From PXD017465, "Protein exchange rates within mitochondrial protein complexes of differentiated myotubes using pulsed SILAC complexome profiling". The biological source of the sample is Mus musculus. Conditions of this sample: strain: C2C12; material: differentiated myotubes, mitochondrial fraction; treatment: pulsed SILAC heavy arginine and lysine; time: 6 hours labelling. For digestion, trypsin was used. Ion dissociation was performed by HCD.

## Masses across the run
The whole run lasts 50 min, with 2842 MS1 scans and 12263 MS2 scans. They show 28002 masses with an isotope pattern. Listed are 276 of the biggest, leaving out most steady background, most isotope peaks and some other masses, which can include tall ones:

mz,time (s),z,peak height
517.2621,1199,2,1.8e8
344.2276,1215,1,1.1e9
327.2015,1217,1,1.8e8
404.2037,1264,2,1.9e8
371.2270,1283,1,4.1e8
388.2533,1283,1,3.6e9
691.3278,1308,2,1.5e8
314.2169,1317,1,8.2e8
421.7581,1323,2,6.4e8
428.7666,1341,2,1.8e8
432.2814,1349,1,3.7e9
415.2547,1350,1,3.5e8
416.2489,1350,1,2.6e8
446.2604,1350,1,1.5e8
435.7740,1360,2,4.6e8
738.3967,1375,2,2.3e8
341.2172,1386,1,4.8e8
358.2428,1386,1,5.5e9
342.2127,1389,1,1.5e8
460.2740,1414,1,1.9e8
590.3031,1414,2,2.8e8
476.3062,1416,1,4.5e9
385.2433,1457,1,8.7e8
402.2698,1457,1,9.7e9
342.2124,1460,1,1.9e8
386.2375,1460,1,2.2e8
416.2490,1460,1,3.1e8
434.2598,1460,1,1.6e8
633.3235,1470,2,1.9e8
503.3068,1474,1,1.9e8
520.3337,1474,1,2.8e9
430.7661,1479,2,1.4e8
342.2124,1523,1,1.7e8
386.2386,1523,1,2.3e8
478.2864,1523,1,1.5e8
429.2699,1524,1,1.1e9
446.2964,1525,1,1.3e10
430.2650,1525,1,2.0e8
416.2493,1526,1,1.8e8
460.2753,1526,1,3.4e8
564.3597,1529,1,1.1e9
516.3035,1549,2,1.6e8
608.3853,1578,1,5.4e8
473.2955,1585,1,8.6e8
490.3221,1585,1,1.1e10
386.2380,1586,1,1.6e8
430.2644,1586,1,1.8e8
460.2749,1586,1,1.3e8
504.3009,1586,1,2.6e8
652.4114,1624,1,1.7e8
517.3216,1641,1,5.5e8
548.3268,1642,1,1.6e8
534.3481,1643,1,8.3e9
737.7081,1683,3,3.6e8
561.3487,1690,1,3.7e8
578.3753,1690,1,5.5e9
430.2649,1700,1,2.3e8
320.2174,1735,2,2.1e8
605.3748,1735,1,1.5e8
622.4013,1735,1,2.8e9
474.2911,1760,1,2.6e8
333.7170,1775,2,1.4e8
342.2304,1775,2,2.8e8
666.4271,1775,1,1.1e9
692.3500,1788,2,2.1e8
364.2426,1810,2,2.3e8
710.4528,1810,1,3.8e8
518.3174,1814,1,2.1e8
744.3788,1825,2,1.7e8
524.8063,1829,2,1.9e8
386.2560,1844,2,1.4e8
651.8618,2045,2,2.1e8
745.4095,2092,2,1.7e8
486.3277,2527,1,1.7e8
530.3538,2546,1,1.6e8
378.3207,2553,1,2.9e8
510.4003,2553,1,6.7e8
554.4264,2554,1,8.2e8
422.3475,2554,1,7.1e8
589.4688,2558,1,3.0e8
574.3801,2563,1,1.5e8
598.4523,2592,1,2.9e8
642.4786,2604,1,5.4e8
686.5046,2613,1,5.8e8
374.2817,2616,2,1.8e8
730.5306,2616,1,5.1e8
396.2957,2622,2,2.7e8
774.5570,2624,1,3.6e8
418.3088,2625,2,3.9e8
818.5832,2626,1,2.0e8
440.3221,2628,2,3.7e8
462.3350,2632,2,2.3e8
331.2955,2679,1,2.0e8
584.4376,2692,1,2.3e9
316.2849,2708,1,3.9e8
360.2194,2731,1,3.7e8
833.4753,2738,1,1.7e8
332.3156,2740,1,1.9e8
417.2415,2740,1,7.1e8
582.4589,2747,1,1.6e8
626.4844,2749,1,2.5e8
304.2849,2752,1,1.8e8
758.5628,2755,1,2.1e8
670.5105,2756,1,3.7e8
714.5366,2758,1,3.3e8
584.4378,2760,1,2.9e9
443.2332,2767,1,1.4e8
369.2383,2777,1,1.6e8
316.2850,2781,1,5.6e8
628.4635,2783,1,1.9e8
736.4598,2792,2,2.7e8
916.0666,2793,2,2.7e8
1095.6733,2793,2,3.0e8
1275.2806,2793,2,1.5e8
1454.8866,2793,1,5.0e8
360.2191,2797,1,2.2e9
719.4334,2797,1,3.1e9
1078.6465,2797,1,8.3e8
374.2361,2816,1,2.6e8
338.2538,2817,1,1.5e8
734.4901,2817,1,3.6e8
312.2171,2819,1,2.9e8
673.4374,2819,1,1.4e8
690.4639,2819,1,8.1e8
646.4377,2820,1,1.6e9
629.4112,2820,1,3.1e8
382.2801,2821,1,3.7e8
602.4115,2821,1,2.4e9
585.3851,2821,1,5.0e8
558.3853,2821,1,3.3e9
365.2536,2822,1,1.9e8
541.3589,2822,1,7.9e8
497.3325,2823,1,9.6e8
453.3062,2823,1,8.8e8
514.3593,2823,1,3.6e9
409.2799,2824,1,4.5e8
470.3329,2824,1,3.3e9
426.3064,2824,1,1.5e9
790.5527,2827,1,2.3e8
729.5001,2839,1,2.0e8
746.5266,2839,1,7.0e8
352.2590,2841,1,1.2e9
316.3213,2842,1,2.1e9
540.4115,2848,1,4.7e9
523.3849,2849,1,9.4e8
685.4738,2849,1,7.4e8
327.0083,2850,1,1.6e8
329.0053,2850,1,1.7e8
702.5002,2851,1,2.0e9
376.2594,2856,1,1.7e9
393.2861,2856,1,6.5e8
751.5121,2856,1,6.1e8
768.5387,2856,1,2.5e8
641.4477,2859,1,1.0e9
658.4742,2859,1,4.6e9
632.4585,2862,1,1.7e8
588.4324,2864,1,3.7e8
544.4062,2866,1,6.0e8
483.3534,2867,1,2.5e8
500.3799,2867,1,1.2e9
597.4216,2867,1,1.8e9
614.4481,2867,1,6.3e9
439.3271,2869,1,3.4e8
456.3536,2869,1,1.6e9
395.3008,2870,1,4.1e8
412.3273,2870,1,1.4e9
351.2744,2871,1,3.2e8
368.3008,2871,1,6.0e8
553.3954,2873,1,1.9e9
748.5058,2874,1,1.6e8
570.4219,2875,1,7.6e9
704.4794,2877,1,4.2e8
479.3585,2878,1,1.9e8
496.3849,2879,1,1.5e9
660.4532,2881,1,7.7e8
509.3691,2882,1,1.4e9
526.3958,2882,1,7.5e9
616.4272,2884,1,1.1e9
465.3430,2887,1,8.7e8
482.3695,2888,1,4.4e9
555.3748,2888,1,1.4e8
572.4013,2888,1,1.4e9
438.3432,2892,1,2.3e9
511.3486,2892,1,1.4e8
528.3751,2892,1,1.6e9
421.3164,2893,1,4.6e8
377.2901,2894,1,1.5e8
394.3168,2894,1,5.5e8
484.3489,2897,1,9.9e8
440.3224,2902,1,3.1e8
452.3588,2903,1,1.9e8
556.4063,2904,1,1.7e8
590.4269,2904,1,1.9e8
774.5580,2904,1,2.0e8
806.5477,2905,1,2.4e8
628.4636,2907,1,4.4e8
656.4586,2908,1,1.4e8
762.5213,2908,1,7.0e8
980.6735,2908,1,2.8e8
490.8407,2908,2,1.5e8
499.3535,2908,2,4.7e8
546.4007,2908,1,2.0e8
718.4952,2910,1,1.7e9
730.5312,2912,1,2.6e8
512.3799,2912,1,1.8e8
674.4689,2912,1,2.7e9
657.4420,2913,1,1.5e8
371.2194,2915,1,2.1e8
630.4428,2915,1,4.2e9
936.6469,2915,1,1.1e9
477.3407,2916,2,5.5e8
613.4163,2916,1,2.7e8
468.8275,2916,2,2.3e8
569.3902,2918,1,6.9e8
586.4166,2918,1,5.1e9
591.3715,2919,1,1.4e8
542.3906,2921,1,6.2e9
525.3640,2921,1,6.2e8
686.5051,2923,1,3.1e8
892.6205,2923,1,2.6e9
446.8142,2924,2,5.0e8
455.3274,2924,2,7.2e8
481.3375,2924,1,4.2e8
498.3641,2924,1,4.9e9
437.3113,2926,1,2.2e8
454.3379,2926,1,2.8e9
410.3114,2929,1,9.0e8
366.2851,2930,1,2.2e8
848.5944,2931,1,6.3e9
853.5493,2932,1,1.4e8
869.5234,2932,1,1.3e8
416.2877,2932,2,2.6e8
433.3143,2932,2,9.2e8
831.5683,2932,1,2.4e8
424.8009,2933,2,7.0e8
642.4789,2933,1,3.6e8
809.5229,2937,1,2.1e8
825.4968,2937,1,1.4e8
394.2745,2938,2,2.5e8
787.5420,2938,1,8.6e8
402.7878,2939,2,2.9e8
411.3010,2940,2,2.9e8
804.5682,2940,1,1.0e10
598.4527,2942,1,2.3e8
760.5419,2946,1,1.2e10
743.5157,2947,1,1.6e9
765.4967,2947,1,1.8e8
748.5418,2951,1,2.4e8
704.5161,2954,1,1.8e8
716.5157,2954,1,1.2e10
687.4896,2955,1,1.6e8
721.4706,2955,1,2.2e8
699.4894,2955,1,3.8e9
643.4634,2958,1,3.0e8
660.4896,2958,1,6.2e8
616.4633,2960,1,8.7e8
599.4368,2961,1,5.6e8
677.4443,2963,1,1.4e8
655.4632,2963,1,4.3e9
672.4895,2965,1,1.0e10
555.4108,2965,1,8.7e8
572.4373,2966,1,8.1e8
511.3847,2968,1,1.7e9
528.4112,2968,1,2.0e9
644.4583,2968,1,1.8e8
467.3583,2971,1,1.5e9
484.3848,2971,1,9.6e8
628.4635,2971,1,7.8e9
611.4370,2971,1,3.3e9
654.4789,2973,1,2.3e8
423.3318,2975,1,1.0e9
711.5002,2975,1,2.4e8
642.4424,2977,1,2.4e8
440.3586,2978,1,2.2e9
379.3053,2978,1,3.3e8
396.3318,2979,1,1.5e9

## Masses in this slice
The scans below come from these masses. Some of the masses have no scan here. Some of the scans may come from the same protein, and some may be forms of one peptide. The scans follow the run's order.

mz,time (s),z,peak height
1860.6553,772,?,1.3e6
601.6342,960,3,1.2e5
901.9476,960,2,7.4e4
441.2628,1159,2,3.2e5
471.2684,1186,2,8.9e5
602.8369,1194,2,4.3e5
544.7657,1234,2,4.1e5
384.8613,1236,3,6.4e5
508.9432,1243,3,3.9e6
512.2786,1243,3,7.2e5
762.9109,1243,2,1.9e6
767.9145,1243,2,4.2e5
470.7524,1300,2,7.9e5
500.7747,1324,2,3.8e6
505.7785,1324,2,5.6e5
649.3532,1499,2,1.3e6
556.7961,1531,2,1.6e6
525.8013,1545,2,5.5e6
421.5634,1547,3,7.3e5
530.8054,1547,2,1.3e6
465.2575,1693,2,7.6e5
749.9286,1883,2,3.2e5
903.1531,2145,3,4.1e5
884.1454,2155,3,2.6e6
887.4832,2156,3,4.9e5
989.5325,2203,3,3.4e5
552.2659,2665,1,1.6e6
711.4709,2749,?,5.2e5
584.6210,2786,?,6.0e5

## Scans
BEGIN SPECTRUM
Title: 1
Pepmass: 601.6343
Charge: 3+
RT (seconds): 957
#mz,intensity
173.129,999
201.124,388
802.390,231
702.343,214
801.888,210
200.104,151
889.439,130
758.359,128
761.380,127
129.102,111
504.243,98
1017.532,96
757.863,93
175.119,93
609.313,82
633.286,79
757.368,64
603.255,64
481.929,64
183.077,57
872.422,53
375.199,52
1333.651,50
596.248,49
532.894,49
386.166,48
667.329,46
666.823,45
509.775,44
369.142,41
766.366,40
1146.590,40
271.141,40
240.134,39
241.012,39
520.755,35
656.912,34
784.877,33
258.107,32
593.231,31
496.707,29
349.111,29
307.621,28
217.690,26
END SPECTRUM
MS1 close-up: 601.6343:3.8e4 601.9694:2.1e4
Leading candidate: SLAQADAEKQKEEAER
Reliability: 99%
Protein: Plectin (Plec, Q9QXS1)
Ions assigned:
mz,ion
175.12,y1
375.20,y3
504.24,y4
633.29,y5
761.38,y6
889.44,y7
1017.53,y8
609.31,y10^2
666.82,y11^2
702.34,y12^2
766.37,y13^2
801.89,y14^2
201.12,b2
757.37,y13-H2O^2
757.86,y13-NH3^2
173.13,a2
200.10,internal AQ
258.11,internal ADA
271.14,internal AQA
386.17,internal AQAD
667.33,y11^2 13C
758.36,y13-NH3^2 13C
802.39,y14^2 13C

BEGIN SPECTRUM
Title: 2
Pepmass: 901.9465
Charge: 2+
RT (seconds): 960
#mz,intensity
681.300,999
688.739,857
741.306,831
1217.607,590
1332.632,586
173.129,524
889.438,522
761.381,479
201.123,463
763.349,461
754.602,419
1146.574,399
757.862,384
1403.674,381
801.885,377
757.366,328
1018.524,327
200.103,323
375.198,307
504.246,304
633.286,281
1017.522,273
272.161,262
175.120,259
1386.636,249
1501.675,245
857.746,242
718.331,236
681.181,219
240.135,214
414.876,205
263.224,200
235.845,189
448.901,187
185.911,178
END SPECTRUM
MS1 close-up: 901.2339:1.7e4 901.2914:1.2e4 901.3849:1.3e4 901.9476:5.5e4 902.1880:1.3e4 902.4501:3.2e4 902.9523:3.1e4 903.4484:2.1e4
Same neutral mass as scan 1, at another charge and at about the same time. The peaks in common include scan 1's y1, y3, y4, y5, y6, y7, y8 and y14^2.
Leading candidate: SLAQADAEKQKEEAER
Reliability: 99%
Protein: Plectin (Plec, Q9QXS1)
Ions assigned:
mz,ion
175.12,y1
375.20,y3
504.25,y4
633.29,y5
761.38,y6
889.44,y7
1017.52,y8
1146.57,y9
1217.61,y10
1332.63,y11
1403.67,y12
801.89,y14^2
201.12,b2
272.16,b3
1386.64,y12-NH3
757.37,y13-H2O^2
757.86,y13-NH3^2
173.13,a2
200.10,internal AQ
1018.52,y8 13C

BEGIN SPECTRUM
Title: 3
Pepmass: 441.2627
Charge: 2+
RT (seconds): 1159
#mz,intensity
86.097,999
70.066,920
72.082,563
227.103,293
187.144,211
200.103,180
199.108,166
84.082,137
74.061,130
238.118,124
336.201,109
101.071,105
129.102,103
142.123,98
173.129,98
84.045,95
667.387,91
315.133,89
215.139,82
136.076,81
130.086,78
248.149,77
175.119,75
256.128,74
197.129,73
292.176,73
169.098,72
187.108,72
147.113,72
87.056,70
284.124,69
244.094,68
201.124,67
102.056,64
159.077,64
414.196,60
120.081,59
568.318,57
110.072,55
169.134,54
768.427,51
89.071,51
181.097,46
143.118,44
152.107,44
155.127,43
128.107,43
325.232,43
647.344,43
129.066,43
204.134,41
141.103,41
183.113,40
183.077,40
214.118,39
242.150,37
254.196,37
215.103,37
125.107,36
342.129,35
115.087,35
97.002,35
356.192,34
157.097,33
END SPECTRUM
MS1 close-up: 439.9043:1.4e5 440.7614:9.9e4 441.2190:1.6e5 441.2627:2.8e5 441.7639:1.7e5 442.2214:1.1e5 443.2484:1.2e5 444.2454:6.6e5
Leading candidate: LTVNEAVK[Label:13C(6)15N(2)]
Reliability: 80%
Protein: Plectin (Plec, Q9QXS1), if the peptide is right
Ions assigned:
mz,ion
155.13,y1
254.20,y2
325.23,y3
568.32,y5
667.39,y6
768.43,y7
215.14,b2
197.13,b2-H2O
187.14,a2
414.20,internal VNEA
72.08,imm(V)
74.06,imm(T)
84.05,imm(E-H2O)
86.10,imm(L/I)
87.06,imm(N)
102.06,imm(E)

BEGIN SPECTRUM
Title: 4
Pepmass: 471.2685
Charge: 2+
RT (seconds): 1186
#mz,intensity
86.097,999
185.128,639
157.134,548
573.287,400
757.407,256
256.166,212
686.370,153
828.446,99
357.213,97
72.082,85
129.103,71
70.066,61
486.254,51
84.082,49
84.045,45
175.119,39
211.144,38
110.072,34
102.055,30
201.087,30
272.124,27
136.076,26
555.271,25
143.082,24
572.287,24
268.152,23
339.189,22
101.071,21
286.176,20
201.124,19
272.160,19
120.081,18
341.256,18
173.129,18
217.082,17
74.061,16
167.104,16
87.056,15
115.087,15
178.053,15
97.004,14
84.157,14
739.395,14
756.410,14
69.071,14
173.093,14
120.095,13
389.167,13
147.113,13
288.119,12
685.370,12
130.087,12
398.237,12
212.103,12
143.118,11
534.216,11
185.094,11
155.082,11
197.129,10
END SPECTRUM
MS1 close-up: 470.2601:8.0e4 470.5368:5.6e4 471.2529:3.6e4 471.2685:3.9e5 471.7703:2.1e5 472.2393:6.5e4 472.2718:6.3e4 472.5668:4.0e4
Leading candidate: LAAISEATR[Label:13C(6)15N(4)]
Reliability: 99%
Protein: Plectin (Plec, Q9QXS1)
Ions assigned:
mz,ion
286.18,y2
357.21,y3
486.25,y4
573.29,y5
686.37,y6
828.45,y8
185.13,b2
256.17,b3
757.41,b8
555.27,y5-H2O
739.40,b8-H2O
157.13,a2
115.09,internal AA-CO
143.08,internal AA
155.08,internal AT-H2O
173.09,internal AT
173.13,internal IS-CO
201.09,internal EA
201.12,internal IS
217.08,internal SE
272.16,internal AIS
288.12,internal SEA
389.17,internal SEAT
74.06,imm(T)
84.05,imm(E-H2O)
86.10,imm(L/I)
102.06,imm(E)

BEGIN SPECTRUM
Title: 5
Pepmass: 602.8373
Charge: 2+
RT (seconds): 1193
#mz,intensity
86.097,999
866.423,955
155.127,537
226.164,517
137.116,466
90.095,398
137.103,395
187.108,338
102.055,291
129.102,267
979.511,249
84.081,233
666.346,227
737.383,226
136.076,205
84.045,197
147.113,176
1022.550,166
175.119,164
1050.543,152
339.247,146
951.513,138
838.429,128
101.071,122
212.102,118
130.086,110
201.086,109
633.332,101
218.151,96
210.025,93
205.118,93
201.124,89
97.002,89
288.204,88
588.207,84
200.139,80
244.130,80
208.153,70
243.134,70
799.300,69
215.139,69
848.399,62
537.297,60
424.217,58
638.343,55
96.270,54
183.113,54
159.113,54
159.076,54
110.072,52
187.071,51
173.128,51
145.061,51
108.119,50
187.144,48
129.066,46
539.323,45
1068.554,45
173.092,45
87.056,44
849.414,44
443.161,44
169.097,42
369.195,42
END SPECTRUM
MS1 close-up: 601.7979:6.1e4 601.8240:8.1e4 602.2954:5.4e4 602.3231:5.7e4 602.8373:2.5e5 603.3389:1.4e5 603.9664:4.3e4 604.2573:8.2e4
Leading candidate: R[Label:13C(6)15N(4)]QELEAELAK[Label:13C(6)15N(2)]
Reliability: 99%
Protein: Plectin (Plec, Q9QXS1)
Ions assigned:
mz,ion
155.13,y1
226.16,y2
339.25,y3
539.32,y5
424.22,b3
537.30,b4
666.35,b5
737.38,b6
369.20,b6^2
866.42,b7
979.51,b8
1050.54,b9
137.12,y1-H2O
208.15,y2-H2O
838.43,a7
951.51,a8
1022.55,a9
173.09,internal EA-CO
201.09,internal EA
215.14,internal EL-CO
243.13,internal EL
84.05,imm(E-H2O)
86.10,imm(L/I)
101.07,imm(Q)
102.06,imm(E)

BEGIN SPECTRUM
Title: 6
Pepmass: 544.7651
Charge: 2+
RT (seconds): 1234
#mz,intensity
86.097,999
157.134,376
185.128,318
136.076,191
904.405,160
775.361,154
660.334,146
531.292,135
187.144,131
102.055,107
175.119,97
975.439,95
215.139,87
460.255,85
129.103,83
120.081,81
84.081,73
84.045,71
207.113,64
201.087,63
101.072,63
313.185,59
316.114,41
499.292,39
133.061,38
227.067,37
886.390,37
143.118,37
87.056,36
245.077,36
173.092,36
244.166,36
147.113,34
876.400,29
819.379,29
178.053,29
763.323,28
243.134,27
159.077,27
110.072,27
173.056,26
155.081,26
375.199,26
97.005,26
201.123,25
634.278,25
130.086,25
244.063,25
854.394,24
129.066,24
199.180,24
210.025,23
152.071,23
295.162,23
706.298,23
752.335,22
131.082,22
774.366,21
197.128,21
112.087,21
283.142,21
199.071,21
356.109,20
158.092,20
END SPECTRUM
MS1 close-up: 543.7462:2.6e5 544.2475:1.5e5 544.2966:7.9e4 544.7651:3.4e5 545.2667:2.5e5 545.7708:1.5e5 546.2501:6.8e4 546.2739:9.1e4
Leading candidate: LAEDEAFQR[Label:13C(6)15N(4)]
Reliability: 99%
Protein: Plectin (Plec, Q9QXS1)
Ions assigned:
mz,ion
313.19,y2
460.26,y3
531.29,y4
660.33,y5
775.36,y6
975.44,y8
185.13,b2
904.41,b8
886.39,b8-H2O
157.13,a2
173.09,internal AE-CO
201.09,internal AE
227.07,internal ED-H2O
245.08,internal ED
316.11,internal AED
84.05,imm(E-H2O)
86.10,imm(L/I)
101.07,imm(Q)
102.06,imm(E)
120.08,imm(F)

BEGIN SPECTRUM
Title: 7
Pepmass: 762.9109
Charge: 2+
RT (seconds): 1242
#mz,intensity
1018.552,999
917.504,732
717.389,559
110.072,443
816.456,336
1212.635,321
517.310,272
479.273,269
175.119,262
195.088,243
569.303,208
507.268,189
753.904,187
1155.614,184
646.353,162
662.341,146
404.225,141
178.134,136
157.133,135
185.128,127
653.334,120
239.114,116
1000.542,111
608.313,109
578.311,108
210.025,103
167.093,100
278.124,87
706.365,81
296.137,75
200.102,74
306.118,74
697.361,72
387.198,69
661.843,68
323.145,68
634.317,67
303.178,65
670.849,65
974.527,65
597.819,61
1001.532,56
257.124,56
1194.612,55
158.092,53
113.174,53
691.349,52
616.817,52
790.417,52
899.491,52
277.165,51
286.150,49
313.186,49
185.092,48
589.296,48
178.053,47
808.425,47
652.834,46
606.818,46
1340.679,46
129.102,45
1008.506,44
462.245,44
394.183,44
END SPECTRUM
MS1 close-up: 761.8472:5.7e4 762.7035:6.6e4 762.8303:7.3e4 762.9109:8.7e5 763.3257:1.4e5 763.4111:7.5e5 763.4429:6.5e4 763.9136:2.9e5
Leading candidate: LAQGHTTVAELTQR
Reliability: 99%
Protein: Plectin (Plec, Q9QXS1)
Ions assigned:
mz,ion
175.12,y1
303.18,y2
404.23,y3
517.31,y4
646.35,y5
717.39,y6
816.46,y7
917.50,y8
1018.55,y9
1155.61,y10
578.31,y10^2
1212.64,y11
606.82,y11^2
1340.68,y12
670.85,y12^2
706.37,y13^2
185.13,b2
313.19,b3
507.27,b5
608.31,b6
808.43,b8
1008.51,b10
158.09,y1-NH3
286.15,y2-NH3
387.20,y3-NH3
899.49,y8-H2O
1000.54,y9-H2O
1001.53,y9-NH3
569.30,y10-H2O^2
1194.61,y11-H2O
597.82,y11-H2O^2
661.84,y12-H2O^2
662.34,y12-NH3^2
697.36,y13-H2O^2
691.35,b7-H2O
790.42,b8-H2O
157.13,a2
479.27,a5
753.90,p-H2O^2
167.09,internal GH-CO
195.09,internal GH
200.10,internal AQ
239.11,internal HT
257.12,internal AQG
278.12,internal GHT-H2O
296.14,internal GHT
323.15,internal QGH
394.18,internal AQGH
110.07,imm(H)

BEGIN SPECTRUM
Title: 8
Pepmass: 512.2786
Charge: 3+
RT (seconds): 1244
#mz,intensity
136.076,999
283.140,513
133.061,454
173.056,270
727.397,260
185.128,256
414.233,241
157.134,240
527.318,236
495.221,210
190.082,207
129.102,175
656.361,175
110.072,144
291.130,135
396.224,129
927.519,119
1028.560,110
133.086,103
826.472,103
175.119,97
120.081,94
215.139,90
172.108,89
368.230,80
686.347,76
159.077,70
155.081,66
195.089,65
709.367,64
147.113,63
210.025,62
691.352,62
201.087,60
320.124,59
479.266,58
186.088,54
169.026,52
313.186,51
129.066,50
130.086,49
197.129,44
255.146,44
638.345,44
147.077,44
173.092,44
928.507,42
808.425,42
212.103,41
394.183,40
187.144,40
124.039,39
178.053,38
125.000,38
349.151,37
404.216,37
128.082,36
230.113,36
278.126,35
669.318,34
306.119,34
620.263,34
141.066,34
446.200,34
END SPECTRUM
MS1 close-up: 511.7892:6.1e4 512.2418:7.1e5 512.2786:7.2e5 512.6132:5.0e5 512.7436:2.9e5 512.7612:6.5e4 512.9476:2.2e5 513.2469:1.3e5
Against scan 7, this peptide measures about 10.01 Da heavier. Recurring here: scan 7's b2, b3 and b8. Moved by the same mass: scan 7's y3 to 414.23, y4 to 527.32, y5 to 656.36, y6 to 727.40, y7 to 826.47.
Leading candidate: LAQGHTTVAELTQR[Label:13C(6)15N(4)]
Reliability: 99%
Protein: Plectin (Plec, Q9QXS1)
Ions assigned:
mz,ion
414.23,y3
527.32,y4
656.36,y5
727.40,y6
826.47,y7
927.52,y8
1028.56,y9
185.13,b2
313.19,b3
709.37,b7
808.43,b8
396.22,y3-H2O
638.35,y5-H2O
691.35,b7-H2O
157.13,a2
394.18,internal AQGH
110.07,imm(H)

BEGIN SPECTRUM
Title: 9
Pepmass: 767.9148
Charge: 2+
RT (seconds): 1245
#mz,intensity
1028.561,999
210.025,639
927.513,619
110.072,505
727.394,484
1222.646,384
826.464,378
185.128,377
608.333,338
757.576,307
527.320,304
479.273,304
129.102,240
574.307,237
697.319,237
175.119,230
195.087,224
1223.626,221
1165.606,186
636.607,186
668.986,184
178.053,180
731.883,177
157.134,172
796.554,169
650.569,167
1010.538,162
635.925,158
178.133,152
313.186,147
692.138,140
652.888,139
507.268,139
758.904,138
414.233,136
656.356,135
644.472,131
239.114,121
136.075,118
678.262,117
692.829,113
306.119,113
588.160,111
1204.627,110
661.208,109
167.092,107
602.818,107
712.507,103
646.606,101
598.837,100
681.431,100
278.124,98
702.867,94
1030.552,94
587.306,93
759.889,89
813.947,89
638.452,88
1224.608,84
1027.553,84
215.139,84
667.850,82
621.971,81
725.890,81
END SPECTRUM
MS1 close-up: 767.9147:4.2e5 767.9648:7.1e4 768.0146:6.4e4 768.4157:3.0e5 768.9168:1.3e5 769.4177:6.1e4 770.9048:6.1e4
The same neutral mass as scan 8, at another charge and at about the same time. Shared peaks include scan 8's b3, y3, y4, y5, y6, y7, y8 and y9.
Leading candidate: LAQGHTTVAELTQR[Label:13C(6)15N(4)]
Reliability: 99%
Protein: Plectin (Plec, Q9QXS1)
Ions assigned:
mz,ion
414.23,y3
527.32,y4
656.36,y5
727.39,y6
826.46,y7
927.51,y8
1028.56,y9
1165.61,y10
185.13,b2
313.19,b3
507.27,b5
1222.65,b12
1010.54,y9-H2O
574.31,y10-H2O^2
702.87,y13-NH3^2
1204.63,b12-H2O
602.82,b12-H2O^2
157.13,a2
479.27,a5
758.90,p-H2O^2
167.09,internal GH-CO
195.09,internal GH
215.14,internal LT
239.11,internal HT
110.07,imm(H)

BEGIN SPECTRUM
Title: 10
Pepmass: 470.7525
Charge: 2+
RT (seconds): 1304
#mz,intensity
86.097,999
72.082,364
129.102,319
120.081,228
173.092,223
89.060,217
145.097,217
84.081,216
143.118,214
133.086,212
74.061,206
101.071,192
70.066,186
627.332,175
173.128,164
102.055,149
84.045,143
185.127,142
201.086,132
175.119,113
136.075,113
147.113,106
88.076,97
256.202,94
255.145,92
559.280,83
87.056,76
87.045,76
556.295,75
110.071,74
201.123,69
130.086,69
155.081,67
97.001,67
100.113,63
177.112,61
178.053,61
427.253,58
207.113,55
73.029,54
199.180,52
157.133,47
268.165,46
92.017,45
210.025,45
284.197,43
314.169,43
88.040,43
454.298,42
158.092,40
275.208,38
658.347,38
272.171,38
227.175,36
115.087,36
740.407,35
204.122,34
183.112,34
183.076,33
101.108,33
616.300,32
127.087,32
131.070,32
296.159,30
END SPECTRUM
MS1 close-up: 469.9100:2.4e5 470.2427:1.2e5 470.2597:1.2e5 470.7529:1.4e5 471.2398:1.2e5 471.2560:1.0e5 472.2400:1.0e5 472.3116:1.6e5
Leading candidate: EAIAELER[Label:13C(6)15N(4)]
Reliability: 85%
Protein: Plectin (Plec, Q9QXS1)
Ions assigned:
mz,ion
185.13,y1
427.25,y3
556.30,y4
740.41,y6
201.09,b2
314.17,b3
627.33,b6
183.08,b2-H2O
296.16,b3-H2O
102.06,a1
173.09,a2
84.05,imm(E-H2O)
86.10,imm(L/I)

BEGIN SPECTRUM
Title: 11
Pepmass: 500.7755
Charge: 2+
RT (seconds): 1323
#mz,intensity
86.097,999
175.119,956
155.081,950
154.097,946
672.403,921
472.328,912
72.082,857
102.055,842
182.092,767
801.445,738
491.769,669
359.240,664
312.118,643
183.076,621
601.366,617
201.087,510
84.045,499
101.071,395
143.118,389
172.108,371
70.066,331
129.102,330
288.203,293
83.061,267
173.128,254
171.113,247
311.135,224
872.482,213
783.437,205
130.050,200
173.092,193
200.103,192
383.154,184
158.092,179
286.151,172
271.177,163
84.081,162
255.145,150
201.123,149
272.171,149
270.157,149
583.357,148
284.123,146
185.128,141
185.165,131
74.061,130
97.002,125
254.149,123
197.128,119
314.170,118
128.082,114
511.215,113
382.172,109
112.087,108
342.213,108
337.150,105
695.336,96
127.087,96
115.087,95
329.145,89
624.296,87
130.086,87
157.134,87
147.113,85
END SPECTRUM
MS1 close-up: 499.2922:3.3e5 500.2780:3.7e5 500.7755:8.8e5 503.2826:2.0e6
Leading candidate: QAEAELALR
Reliability: 99%
Protein: Plectin (Plec, Q9QXS1)
Ions assigned:
mz,ion
175.12,y1
288.20,y2
359.24,y3
472.33,y4
601.37,y5
672.40,y6
801.45,y7
872.48,y8
200.10,b2
329.15,b3
158.09,y1-NH3
271.18,y2-NH3
342.21,y3-NH3
583.36,y5-H2O
783.44,y7-H2O
182.09,b2-H2O
183.08,b2-NH3
311.14,b3-H2O
312.12,b3-NH3
382.17,b4-H2O
383.15,b4-NH3
511.22,b5-H2O
624.30,b6-H2O
695.34,b7-H2O
101.07,a1
172.11,a2
491.77,p-H2O^2
157.13,internal LA-CO
173.09,internal AE-CO
185.13,internal LA
201.09,internal AE
314.17,internal AEL
84.05,imm(E-H2O)
86.10,imm(L/I)
102.06,imm(E)
112.09,imm(R-NH3)

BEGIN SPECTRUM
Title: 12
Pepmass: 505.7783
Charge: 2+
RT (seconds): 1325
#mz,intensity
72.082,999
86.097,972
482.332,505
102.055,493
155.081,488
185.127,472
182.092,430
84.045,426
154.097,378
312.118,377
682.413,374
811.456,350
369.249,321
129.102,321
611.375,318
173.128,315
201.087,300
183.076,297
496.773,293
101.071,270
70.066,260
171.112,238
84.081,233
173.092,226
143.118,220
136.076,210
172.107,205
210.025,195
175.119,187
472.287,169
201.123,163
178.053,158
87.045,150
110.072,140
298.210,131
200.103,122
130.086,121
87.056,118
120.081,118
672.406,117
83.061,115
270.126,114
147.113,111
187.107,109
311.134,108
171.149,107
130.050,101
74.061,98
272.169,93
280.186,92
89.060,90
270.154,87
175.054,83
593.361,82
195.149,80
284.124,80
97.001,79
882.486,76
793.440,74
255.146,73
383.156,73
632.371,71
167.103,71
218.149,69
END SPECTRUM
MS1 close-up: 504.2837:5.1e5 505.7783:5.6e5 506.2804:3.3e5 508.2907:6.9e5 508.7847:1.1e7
Relative to scan 11, this peptide measures about 10.01 Da heavier. Recurring here: that scan's b2. Moved by the same mass: that scan's y1 to 185.13, y2 to 298.21, y3 to 369.25, y4 to 482.33, y5 to 611.38.
Leading candidate: QAEAELALR[Label:13C(6)15N(4)]
Reliability: 99%
Protein: Plectin (Plec, Q9QXS1)
Ions assigned:
mz,ion
185.13,y1
298.21,y2
369.25,y3
482.33,y4
611.38,y5
682.41,y6
811.46,y7
882.49,y8
200.10,b2
593.36,y5-H2O
793.44,y7-H2O
182.09,b2-H2O
183.08,b2-NH3
311.13,b3-H2O
312.12,b3-NH3
383.16,b4-NH3
101.07,a1
172.11,a2
496.77,p-H2O^2
173.09,internal AE-CO
201.09,internal AE
84.05,imm(E-H2O)
86.10,imm(L/I)
102.06,imm(E)

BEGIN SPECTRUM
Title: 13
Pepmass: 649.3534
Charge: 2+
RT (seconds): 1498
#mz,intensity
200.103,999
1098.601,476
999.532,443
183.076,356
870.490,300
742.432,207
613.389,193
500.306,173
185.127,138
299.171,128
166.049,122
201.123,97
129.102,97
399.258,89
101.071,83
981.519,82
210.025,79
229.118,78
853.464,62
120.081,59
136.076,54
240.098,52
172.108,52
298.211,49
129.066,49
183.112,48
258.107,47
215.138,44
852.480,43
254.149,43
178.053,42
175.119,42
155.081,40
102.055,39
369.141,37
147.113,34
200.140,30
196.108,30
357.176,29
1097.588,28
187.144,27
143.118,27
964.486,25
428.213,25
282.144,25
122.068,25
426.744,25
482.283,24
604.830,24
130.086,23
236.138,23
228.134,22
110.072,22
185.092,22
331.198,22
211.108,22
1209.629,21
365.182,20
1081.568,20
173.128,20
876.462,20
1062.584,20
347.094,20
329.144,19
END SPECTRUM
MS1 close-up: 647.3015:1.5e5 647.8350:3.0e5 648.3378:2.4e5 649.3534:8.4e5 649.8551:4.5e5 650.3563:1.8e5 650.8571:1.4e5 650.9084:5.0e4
Leading candidate: AQVEQELTTLR[Label:13C(6)15N(4)]
Reliability: 99%
Protein: Plectin (Plec, Q9QXS1)
Ions assigned:
mz,ion
185.13,y1
298.21,y2
399.26,y3
500.31,y4
613.39,y5
742.43,y6
870.49,y7
999.53,y8
1098.60,y9
200.10,b2
299.17,b3
428.21,b4
852.48,y7-H2O
853.46,y7-NH3
426.74,y7-H2O^2
981.52,y8-H2O
1081.57,y9-NH3
1209.63,y10-NH3
604.83,y10-H2O^2
183.08,b2-NH3
282.14,b3-NH3
172.11,a2
187.14,internal LT-CO
200.14,internal QV-CO
201.12,internal VE-CO
211.11,internal VE-H2O
215.14,internal LT
228.13,internal QV
229.12,internal VE
240.10,internal EQ-H2O
258.11,internal EQ
357.18,internal QVE
101.07,imm(Q)
102.06,imm(E)

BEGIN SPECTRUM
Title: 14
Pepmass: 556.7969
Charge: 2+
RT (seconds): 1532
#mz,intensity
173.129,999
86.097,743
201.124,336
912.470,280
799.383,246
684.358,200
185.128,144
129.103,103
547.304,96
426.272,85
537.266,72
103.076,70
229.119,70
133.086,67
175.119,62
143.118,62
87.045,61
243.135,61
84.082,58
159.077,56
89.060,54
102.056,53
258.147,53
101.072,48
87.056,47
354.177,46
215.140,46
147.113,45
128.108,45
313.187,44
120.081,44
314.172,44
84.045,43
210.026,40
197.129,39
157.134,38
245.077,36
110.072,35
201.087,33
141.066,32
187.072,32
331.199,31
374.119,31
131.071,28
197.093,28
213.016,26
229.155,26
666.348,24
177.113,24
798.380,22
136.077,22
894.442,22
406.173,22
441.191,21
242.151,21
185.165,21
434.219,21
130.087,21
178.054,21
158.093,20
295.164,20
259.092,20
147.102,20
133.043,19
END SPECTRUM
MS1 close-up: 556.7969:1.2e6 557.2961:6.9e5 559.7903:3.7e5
Leading candidate: SILDEELQR[Label:13C(6)15N(4)]
Reliability: 99%
Protein: Plectin (Plec, Q9QXS1)
Ions assigned:
mz,ion
185.13,y1
313.19,y2
426.27,y3
684.36,y5
799.38,y6
912.47,y7
201.12,b2
666.35,y5-H2O
173.13,a2
215.14,internal EL-CO
229.12,internal LD
242.15,internal LQ
243.14,internal EL
245.08,internal DE
259.09,internal EE
374.12,internal DEE
84.05,imm(E-H2O)
86.10,imm(L/I)
101.07,imm(Q)
102.06,imm(E)

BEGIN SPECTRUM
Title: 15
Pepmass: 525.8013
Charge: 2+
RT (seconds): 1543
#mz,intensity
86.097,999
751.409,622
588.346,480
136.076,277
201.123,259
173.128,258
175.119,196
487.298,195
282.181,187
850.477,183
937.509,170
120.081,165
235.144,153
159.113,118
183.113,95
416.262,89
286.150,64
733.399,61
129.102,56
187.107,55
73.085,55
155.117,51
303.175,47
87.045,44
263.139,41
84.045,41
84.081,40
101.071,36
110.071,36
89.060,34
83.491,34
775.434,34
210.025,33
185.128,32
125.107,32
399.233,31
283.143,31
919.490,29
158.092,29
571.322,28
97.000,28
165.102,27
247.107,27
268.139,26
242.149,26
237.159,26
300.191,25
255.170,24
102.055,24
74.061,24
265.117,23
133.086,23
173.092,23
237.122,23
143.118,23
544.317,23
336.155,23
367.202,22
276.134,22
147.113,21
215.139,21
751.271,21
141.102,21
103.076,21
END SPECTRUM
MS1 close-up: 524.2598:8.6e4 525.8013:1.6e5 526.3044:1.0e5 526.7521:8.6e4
Leading candidate: LSVYTALQR
Reliability: 99%
Protein: Plectin (Plec, Q9QXS1)
Ions assigned:
mz,ion
175.12,y1
303.18,y2
416.26,y3
487.30,y4
588.35,y5
751.41,y6
850.48,y7
937.51,y8
201.12,b2
300.19,b3
158.09,y1-NH3
286.15,y2-NH3
399.23,y3-NH3
571.32,y5-NH3
733.40,y6-H2O
367.20,y6-H2O^2
919.49,y8-H2O
183.11,b2-H2O
282.18,b3-H2O
173.13,a2
159.11,internal SV-CO
173.09,internal TA
185.13,internal AL
187.11,internal SV
235.14,internal VY-CO
237.12,internal YT-CO
242.15,internal LQ
247.11,internal YT-H2O
263.14,internal VY
265.12,internal YT
336.16,internal YTA
74.06,imm(T)
84.05,imm(Q-NH3)
86.10,imm(L/I)
101.07,imm(Q)
136.08,imm(Y)

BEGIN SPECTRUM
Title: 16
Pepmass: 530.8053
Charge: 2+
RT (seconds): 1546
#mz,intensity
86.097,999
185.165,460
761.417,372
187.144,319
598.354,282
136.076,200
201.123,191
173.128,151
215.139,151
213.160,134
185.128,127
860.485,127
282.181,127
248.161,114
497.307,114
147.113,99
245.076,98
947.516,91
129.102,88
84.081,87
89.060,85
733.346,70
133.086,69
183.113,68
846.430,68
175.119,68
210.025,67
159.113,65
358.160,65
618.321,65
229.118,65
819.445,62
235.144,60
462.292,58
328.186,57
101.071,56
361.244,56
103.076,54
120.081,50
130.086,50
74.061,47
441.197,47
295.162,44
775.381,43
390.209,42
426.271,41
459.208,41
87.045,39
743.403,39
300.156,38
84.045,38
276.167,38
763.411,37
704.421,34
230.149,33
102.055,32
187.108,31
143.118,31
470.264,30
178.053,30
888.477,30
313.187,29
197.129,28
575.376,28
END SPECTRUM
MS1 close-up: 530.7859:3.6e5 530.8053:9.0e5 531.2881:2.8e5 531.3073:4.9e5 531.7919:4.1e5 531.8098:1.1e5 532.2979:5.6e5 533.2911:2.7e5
Relative to scan 15, this peptide measures about 10.01 Da heavier. Shared peaks include that scan's b2. Shifted by that mass: that scan's y1 to 185.13, y2 to 313.19, y3 to 426.27, y4 to 497.31, y5 to 598.35.
Leading candidate: LSVYTALQR[Label:13C(6)15N(4)]
Reliability: 99%
Protein: Plectin (Plec, Q9QXS1)
Ions assigned:
mz,ion
185.13,y1
313.19,y2
426.27,y3
497.31,y4
598.35,y5
761.42,y6
860.49,y7
947.52,y8
201.12,b2
743.40,y6-H2O
183.11,b2-H2O
282.18,b3-H2O
173.13,a2
159.11,internal SV-CO
187.11,internal SV
74.06,imm(T)
84.05,imm(Q-NH3)
86.10,imm(L/I)
101.07,imm(Q)
136.08,imm(Y)

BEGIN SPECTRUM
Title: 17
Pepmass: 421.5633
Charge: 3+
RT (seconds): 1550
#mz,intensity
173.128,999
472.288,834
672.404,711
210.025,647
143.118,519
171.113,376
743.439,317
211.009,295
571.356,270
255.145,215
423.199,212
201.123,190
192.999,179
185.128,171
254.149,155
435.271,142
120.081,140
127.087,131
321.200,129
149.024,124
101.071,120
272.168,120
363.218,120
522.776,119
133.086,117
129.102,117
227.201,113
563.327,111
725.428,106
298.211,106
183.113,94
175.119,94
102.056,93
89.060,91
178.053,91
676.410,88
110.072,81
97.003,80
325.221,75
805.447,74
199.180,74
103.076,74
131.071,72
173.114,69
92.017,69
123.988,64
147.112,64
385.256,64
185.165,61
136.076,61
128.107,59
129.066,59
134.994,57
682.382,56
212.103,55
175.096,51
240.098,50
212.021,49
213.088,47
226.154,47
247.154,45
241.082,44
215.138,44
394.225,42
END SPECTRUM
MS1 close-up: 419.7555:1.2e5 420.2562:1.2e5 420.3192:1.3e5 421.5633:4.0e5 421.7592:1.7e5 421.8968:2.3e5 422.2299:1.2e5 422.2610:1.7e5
Leading candidate: SIQEELQHLR[Label:13C(6)15N(4)]
Reliability: 95%
Protein: Plectin (Plec, Q9QXS1)
Ions assigned:
mz,ion
185.13,y1
298.21,y2
435.27,y3
563.33,y4
676.41,y5
805.45,y6
201.12,b2
394.23,y6-H2O^2
522.78,y8-H2O^2
183.11,b2-H2O
173.13,a2
101.07,imm(Q)
102.06,imm(E)
110.07,imm(H)

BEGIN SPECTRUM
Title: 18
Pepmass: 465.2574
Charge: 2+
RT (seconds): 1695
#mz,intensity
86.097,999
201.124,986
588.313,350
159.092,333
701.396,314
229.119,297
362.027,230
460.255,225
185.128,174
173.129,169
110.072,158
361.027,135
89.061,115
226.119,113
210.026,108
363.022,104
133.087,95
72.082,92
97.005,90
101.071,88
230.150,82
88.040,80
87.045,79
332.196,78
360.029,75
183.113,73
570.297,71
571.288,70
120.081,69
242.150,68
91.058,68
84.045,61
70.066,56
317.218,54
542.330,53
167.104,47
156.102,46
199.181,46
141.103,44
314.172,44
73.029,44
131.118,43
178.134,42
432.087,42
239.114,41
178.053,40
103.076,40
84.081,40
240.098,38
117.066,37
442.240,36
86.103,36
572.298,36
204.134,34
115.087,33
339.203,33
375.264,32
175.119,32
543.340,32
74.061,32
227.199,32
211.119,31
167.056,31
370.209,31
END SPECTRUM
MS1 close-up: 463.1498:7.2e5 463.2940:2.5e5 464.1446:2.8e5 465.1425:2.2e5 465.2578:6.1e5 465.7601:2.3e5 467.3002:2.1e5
Leading candidate: DLLQQFR[Label:13C(6)15N(4)]
Reliability: 99%
Protein: Plectin (Plec, Q9QXS1)
Ions assigned:
mz,ion
185.13,y1
332.20,y2
460.26,y3
588.31,y4
701.40,y5
229.12,b2
571.29,y4-NH3
88.04,a1
201.12,a2
242.15,internal LQ
370.21,internal LQQ
84.05,imm(Q-NH3)
86.10,imm(L/I)
101.07,imm(Q)
120.08,imm(F)

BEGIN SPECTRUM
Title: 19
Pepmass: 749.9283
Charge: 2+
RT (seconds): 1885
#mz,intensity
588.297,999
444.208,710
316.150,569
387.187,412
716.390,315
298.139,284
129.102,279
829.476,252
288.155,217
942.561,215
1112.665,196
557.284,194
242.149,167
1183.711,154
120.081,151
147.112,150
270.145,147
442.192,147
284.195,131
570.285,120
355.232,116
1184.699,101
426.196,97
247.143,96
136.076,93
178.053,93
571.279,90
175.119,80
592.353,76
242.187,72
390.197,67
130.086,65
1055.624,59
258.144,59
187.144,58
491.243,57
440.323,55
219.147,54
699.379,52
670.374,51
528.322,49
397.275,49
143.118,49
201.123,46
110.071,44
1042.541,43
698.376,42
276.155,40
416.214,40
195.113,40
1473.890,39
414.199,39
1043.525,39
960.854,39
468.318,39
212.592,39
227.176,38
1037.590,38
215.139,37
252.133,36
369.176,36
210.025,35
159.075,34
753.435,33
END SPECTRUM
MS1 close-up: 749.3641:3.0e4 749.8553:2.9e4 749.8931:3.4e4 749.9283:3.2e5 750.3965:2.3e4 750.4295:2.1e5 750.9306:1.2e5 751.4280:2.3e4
Leading candidate: [Formyl]-SSIAGLLLKPTNEK
Reliability: 90%
Protein: Plectin (Plec, Q9QXS1)
Ions assigned:
mz,ion
147.11,y1
276.16,y2
390.20,y3
491.24,y4
588.30,y5
716.39,y6
829.48,y7
942.56,y8
528.32,y9^2
1112.67,y10
1183.71,y11
592.35,y11^2
316.15,b3
387.19,b4
444.21,b5
670.37,b7
129.10,y1-H2O
130.09,y1-NH3
258.14,y2-H2O
570.29,y5-H2O
698.38,y6-H2O
298.14,b3-H2O
369.18,b4-H2O
426.20,b5-H2O
288.16,a3
416.21,a5
201.12,internal SI
227.18,internal LL
242.15,internal IAG
242.19,internal LK
284.20,internal GLL
355.23,internal IAGL
442.19,internal PTNE

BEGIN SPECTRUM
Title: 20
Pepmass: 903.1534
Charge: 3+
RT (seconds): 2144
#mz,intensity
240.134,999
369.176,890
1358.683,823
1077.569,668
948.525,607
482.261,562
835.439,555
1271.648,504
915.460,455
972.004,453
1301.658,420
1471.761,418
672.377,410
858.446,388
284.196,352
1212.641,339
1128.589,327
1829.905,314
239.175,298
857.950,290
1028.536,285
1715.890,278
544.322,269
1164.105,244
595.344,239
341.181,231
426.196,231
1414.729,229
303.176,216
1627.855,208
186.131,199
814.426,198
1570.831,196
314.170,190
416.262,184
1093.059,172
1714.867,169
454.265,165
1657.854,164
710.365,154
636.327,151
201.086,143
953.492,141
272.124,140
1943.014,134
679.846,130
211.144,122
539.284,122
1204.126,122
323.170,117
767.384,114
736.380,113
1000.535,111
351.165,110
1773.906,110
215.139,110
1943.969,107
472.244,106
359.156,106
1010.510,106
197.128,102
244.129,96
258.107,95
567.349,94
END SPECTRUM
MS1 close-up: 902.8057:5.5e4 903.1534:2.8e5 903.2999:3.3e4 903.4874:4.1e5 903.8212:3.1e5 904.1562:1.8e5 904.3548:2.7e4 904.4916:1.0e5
Leading candidate: ALVPAAELLDSGVISH[Carbamidomethyl]ELYQQLQR
Reliability: 90%
Protein: Plectin (Plec, Q9QXS1)
Ions assigned:
mz,ion
303.18,y2
416.26,y3
544.32,y4
672.38,y5
835.44,y6
948.53,y7
1077.57,y8
539.28,y8^2
1271.65,y9
636.33,y9^2
1358.68,y10
679.85,y10^2
1471.76,y11
736.38,y11^2
1570.83,y12
1627.86,y13
814.43,y13^2
1714.87,y14
857.95,y14^2
1829.91,y15
915.46,y15^2
1943.01,y16
972.00,y16^2
1028.54,y17^2
1093.06,y18^2
1128.59,y19^2
1164.11,y20^2
1212.64,y21^2
284.20,b3
1204.13,y21-NH3^2
197.13,internal VP
201.09,internal AE
240.13,internal PAA
244.13,internal SGV
272.12,internal AAE
314.17,internal AEL
359.16,internal DSGV
369.18,internal PAAE
482.26,internal PAAEL
595.34,internal PAAELL
858.45,y14^2 13C

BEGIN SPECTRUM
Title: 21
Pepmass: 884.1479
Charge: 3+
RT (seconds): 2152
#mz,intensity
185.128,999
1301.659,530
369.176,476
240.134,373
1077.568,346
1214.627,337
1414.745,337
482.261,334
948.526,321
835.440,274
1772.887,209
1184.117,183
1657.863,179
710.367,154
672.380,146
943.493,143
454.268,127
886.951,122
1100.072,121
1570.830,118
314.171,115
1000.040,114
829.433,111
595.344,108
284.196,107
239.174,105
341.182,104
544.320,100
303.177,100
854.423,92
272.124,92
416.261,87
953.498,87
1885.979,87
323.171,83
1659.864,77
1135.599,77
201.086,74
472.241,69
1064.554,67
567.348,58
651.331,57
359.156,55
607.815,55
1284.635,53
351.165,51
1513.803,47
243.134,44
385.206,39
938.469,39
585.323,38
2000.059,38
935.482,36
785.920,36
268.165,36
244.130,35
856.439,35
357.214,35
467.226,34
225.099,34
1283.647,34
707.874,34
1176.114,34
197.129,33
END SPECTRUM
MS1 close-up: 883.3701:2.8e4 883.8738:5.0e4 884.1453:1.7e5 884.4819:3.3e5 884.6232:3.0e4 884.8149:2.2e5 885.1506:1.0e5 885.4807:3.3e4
Compared with scan 20, the neutral mass is about 57.02 Da lighter. The peaks in common include scan 20's b3, y2, y3, y4, y5, y6, y7 and y8. Moved by the same mass, divided by the ion's charge: scan 20's y9 to 1214.63, y9^2 to 607.82, y10 to 1301.66, y10^2 to 651.33, y11 to 1414.75.
Leading candidate: ALVPAAELLDSGVISHELYQQLQR
Reliability: 99%
Protein: Plectin (Plec, Q9QXS1)
Ions assigned:
mz,ion
303.18,y2
416.26,y3
544.32,y4
672.38,y5
835.44,y6
948.53,y7
1077.57,y8
1214.63,y9
607.82,y9^2
1301.66,y10
651.33,y10^2
1414.75,y11
707.87,y11^2
1513.80,y12
1570.83,y13
785.92,y13^2
1657.86,y14
829.43,y14^2
1772.89,y15
886.95,y15^2
1885.98,y16
943.49,y16^2
1000.04,y17^2
1064.55,y18^2
1100.07,y19^2
1135.60,y20^2
1184.12,y21^2
185.13,b2
284.20,b3
1283.65,y10-H2O
1284.64,y10-NH3
197.13,internal VP
201.09,internal AE
225.10,internal SH
240.13,internal PAA
243.13,internal EL
244.13,internal SGV
268.17,internal VPA
272.12,internal AAE
314.17,internal AEL
357.21,internal SGVI
359.16,internal DSGV
369.18,internal PAAE
385.21,internal AAEL
467.23,internal ISHE
482.26,internal PAAEL
595.34,internal PAAELL

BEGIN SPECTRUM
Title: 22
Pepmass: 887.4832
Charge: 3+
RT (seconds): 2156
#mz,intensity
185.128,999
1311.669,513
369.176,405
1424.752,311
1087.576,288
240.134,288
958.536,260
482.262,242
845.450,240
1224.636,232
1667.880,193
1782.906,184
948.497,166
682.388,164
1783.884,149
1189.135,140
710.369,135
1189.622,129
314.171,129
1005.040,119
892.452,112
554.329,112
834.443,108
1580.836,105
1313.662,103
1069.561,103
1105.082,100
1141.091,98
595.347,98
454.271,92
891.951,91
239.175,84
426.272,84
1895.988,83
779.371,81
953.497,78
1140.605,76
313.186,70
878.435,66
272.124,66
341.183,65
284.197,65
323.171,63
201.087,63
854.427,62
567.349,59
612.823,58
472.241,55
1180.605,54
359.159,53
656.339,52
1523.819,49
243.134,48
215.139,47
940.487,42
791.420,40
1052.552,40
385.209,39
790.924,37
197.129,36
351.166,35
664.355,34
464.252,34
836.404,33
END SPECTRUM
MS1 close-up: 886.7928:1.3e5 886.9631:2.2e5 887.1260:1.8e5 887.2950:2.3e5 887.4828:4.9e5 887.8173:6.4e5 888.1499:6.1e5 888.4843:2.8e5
Against scan 21, the neutral mass is about 10.01 Da heavier. Shared peaks include scan 21's b2 and b3. Moved by the same mass: that scan's y2 to 313.19, y3 to 426.27, y4 to 554.33, y5 to 682.39, y6 to 845.45.
Leading candidate: ALVPAAELLDSGVISHELYQQLQR[Label:13C(6)15N(4)]
Reliability: 99%
Protein: Plectin (Plec, Q9QXS1)
Ions assigned:
mz,ion
313.19,y2
426.27,y3
554.33,y4
682.39,y5
845.45,y6
958.54,y7
1087.58,y8
1224.64,y9
612.82,y9^2
1311.67,y10
656.34,y10^2
1424.75,y11
1523.82,y12
1580.84,y13
790.92,y13^2
1667.88,y14
834.44,y14^2
1782.91,y15
891.95,y15^2
1895.99,y16
948.50,y16^2
1005.04,y17^2
1069.56,y18^2
1105.08,y19^2
1140.61,y20^2
1189.14,y21^2
185.13,b2
284.20,b3
1180.61,y21-NH3^2
197.13,internal VP
201.09,internal AE
215.14,internal EL-CO
240.13,internal PAA
243.13,internal EL
272.12,internal AAE
314.17,internal AEL
359.16,internal DSGV
369.18,internal PAAE
385.21,internal AAEL
482.26,internal PAAEL
595.35,internal PAAELL
791.42,y13^2 13C
892.45,y15^2 13C

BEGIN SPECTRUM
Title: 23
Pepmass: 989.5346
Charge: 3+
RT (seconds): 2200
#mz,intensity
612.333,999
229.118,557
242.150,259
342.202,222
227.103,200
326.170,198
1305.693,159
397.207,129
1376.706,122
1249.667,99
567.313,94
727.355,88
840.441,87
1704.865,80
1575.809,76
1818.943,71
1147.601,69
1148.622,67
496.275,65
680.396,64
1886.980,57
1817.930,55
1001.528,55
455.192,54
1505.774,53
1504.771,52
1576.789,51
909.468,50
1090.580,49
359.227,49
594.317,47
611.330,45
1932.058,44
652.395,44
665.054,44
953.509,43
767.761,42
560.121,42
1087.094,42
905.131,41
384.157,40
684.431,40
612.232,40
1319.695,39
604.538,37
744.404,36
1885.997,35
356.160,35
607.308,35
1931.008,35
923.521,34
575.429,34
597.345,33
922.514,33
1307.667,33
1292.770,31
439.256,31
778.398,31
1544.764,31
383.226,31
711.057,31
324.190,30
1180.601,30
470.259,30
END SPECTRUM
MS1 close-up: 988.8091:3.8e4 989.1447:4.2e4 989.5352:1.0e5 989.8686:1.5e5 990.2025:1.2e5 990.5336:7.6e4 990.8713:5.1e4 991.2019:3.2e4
Leading candidate: DLLQPEVAVALLEAQAGTGHIIDPATSAR[Label:13C(6)15N(4)]
Reliability: 99%
Protein: Plectin (Plec, Q9QXS1)
Ions assigned:
mz,ion
612.33,y6
727.36,y7
840.44,y8
1090.58,y10
1147.60,y11
1305.69,y13
1376.71,y14
1504.77,y15
1575.81,y16
1704.87,y17
1817.93,y18
909.47,y18^2
1931.01,y19
1001.53,y20^2
229.12,b2
342.20,b3
470.26,b4
567.31,b5
326.17,y3-NH3
594.32,y6-H2O
324.19,b3-H2O
778.40,b7-NH3
227.10,internal PE
242.15,internal LQ
397.21,internal PEVA
439.26,internal IIDP
496.28,internal PEVAV
1505.77,y15 13C
1818.94,y18 13C

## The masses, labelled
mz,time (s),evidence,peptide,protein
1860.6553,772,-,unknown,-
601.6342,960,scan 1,SLAQADAEKQKEEAER,Plec
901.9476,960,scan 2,SLAQADAEKQKEEAER,Plec
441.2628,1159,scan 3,LTVNEAVK[Label:13C(6)15N(2)] (uncertain),"Plec, if the peptide is right"
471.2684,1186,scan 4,LAAISEATR[Label:13C(6)15N(4)],Plec
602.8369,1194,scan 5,R[Label:13C(6)15N(4)]QELEAELAK[Label:13C(6)15N(2)],Plec
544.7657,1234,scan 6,LAEDEAFQR[Label:13C(6)15N(4)],Plec
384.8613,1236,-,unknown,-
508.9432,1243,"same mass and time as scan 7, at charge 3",LAQGHTTVAELTQR,Plec
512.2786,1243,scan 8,LAQGHTTVAELTQR[Label:13C(6)15N(4)],Plec
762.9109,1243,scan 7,LAQGHTTVAELTQR,Plec
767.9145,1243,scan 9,LAQGHTTVAELTQR[Label:13C(6)15N(4)],Plec
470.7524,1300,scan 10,EAIAELER[Label:13C(6)15N(4)],Plec
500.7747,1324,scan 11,QAEAELALR,Plec
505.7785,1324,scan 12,QAEAELALR[Label:13C(6)15N(4)],Plec
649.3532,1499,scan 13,AQVEQELTTLR[Label:13C(6)15N(4)],Plec
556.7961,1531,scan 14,SILDEELQR[Label:13C(6)15N(4)],Plec
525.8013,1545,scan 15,LSVYTALQR,Plec
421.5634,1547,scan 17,SIQEELQHLR[Label:13C(6)15N(4)],Plec
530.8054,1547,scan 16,LSVYTALQR[Label:13C(6)15N(4)],Plec
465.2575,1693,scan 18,DLLQQFR[Label:13C(6)15N(4)],Plec
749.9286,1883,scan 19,[Formyl]-SSIAGLLLKPTNEK,Plec
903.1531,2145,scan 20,ALVPAAELLDSGVISH[Carbamidomethyl]ELYQQLQR,Plec
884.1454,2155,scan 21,ALVPAAELLDSGVISHELYQQLQR,Plec
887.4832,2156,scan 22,ALVPAAELLDSGVISHELYQQLQR[Label:13C(6)15N(4)],Plec
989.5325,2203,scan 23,DLLQPEVAVALLEAQAGTGHIIDPATSAR[Label:13C(6)15N(4)],Plec
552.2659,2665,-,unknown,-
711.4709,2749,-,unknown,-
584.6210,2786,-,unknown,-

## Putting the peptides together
- Scans 1, 2, 4, 5, 6, 7, 8, 9, 10, 11, 12, 13, 14, 15, 16, 17, 18, 19, 20, 21, 22 and 23: 15 peptides of Plectin (Plec, Q9QXS1). These scans cover residues 1562-1571, 1657-1665, 1801-1816, 1895-1904, 1984-1992, 2014-2022, 2327-2337, 2348-2356, 2595-2602, 2816-2829, 2840-2862, 3084-3090, 3123-3146 and 3191-3219 of its 4691 residues. Scan 3 may belong here too.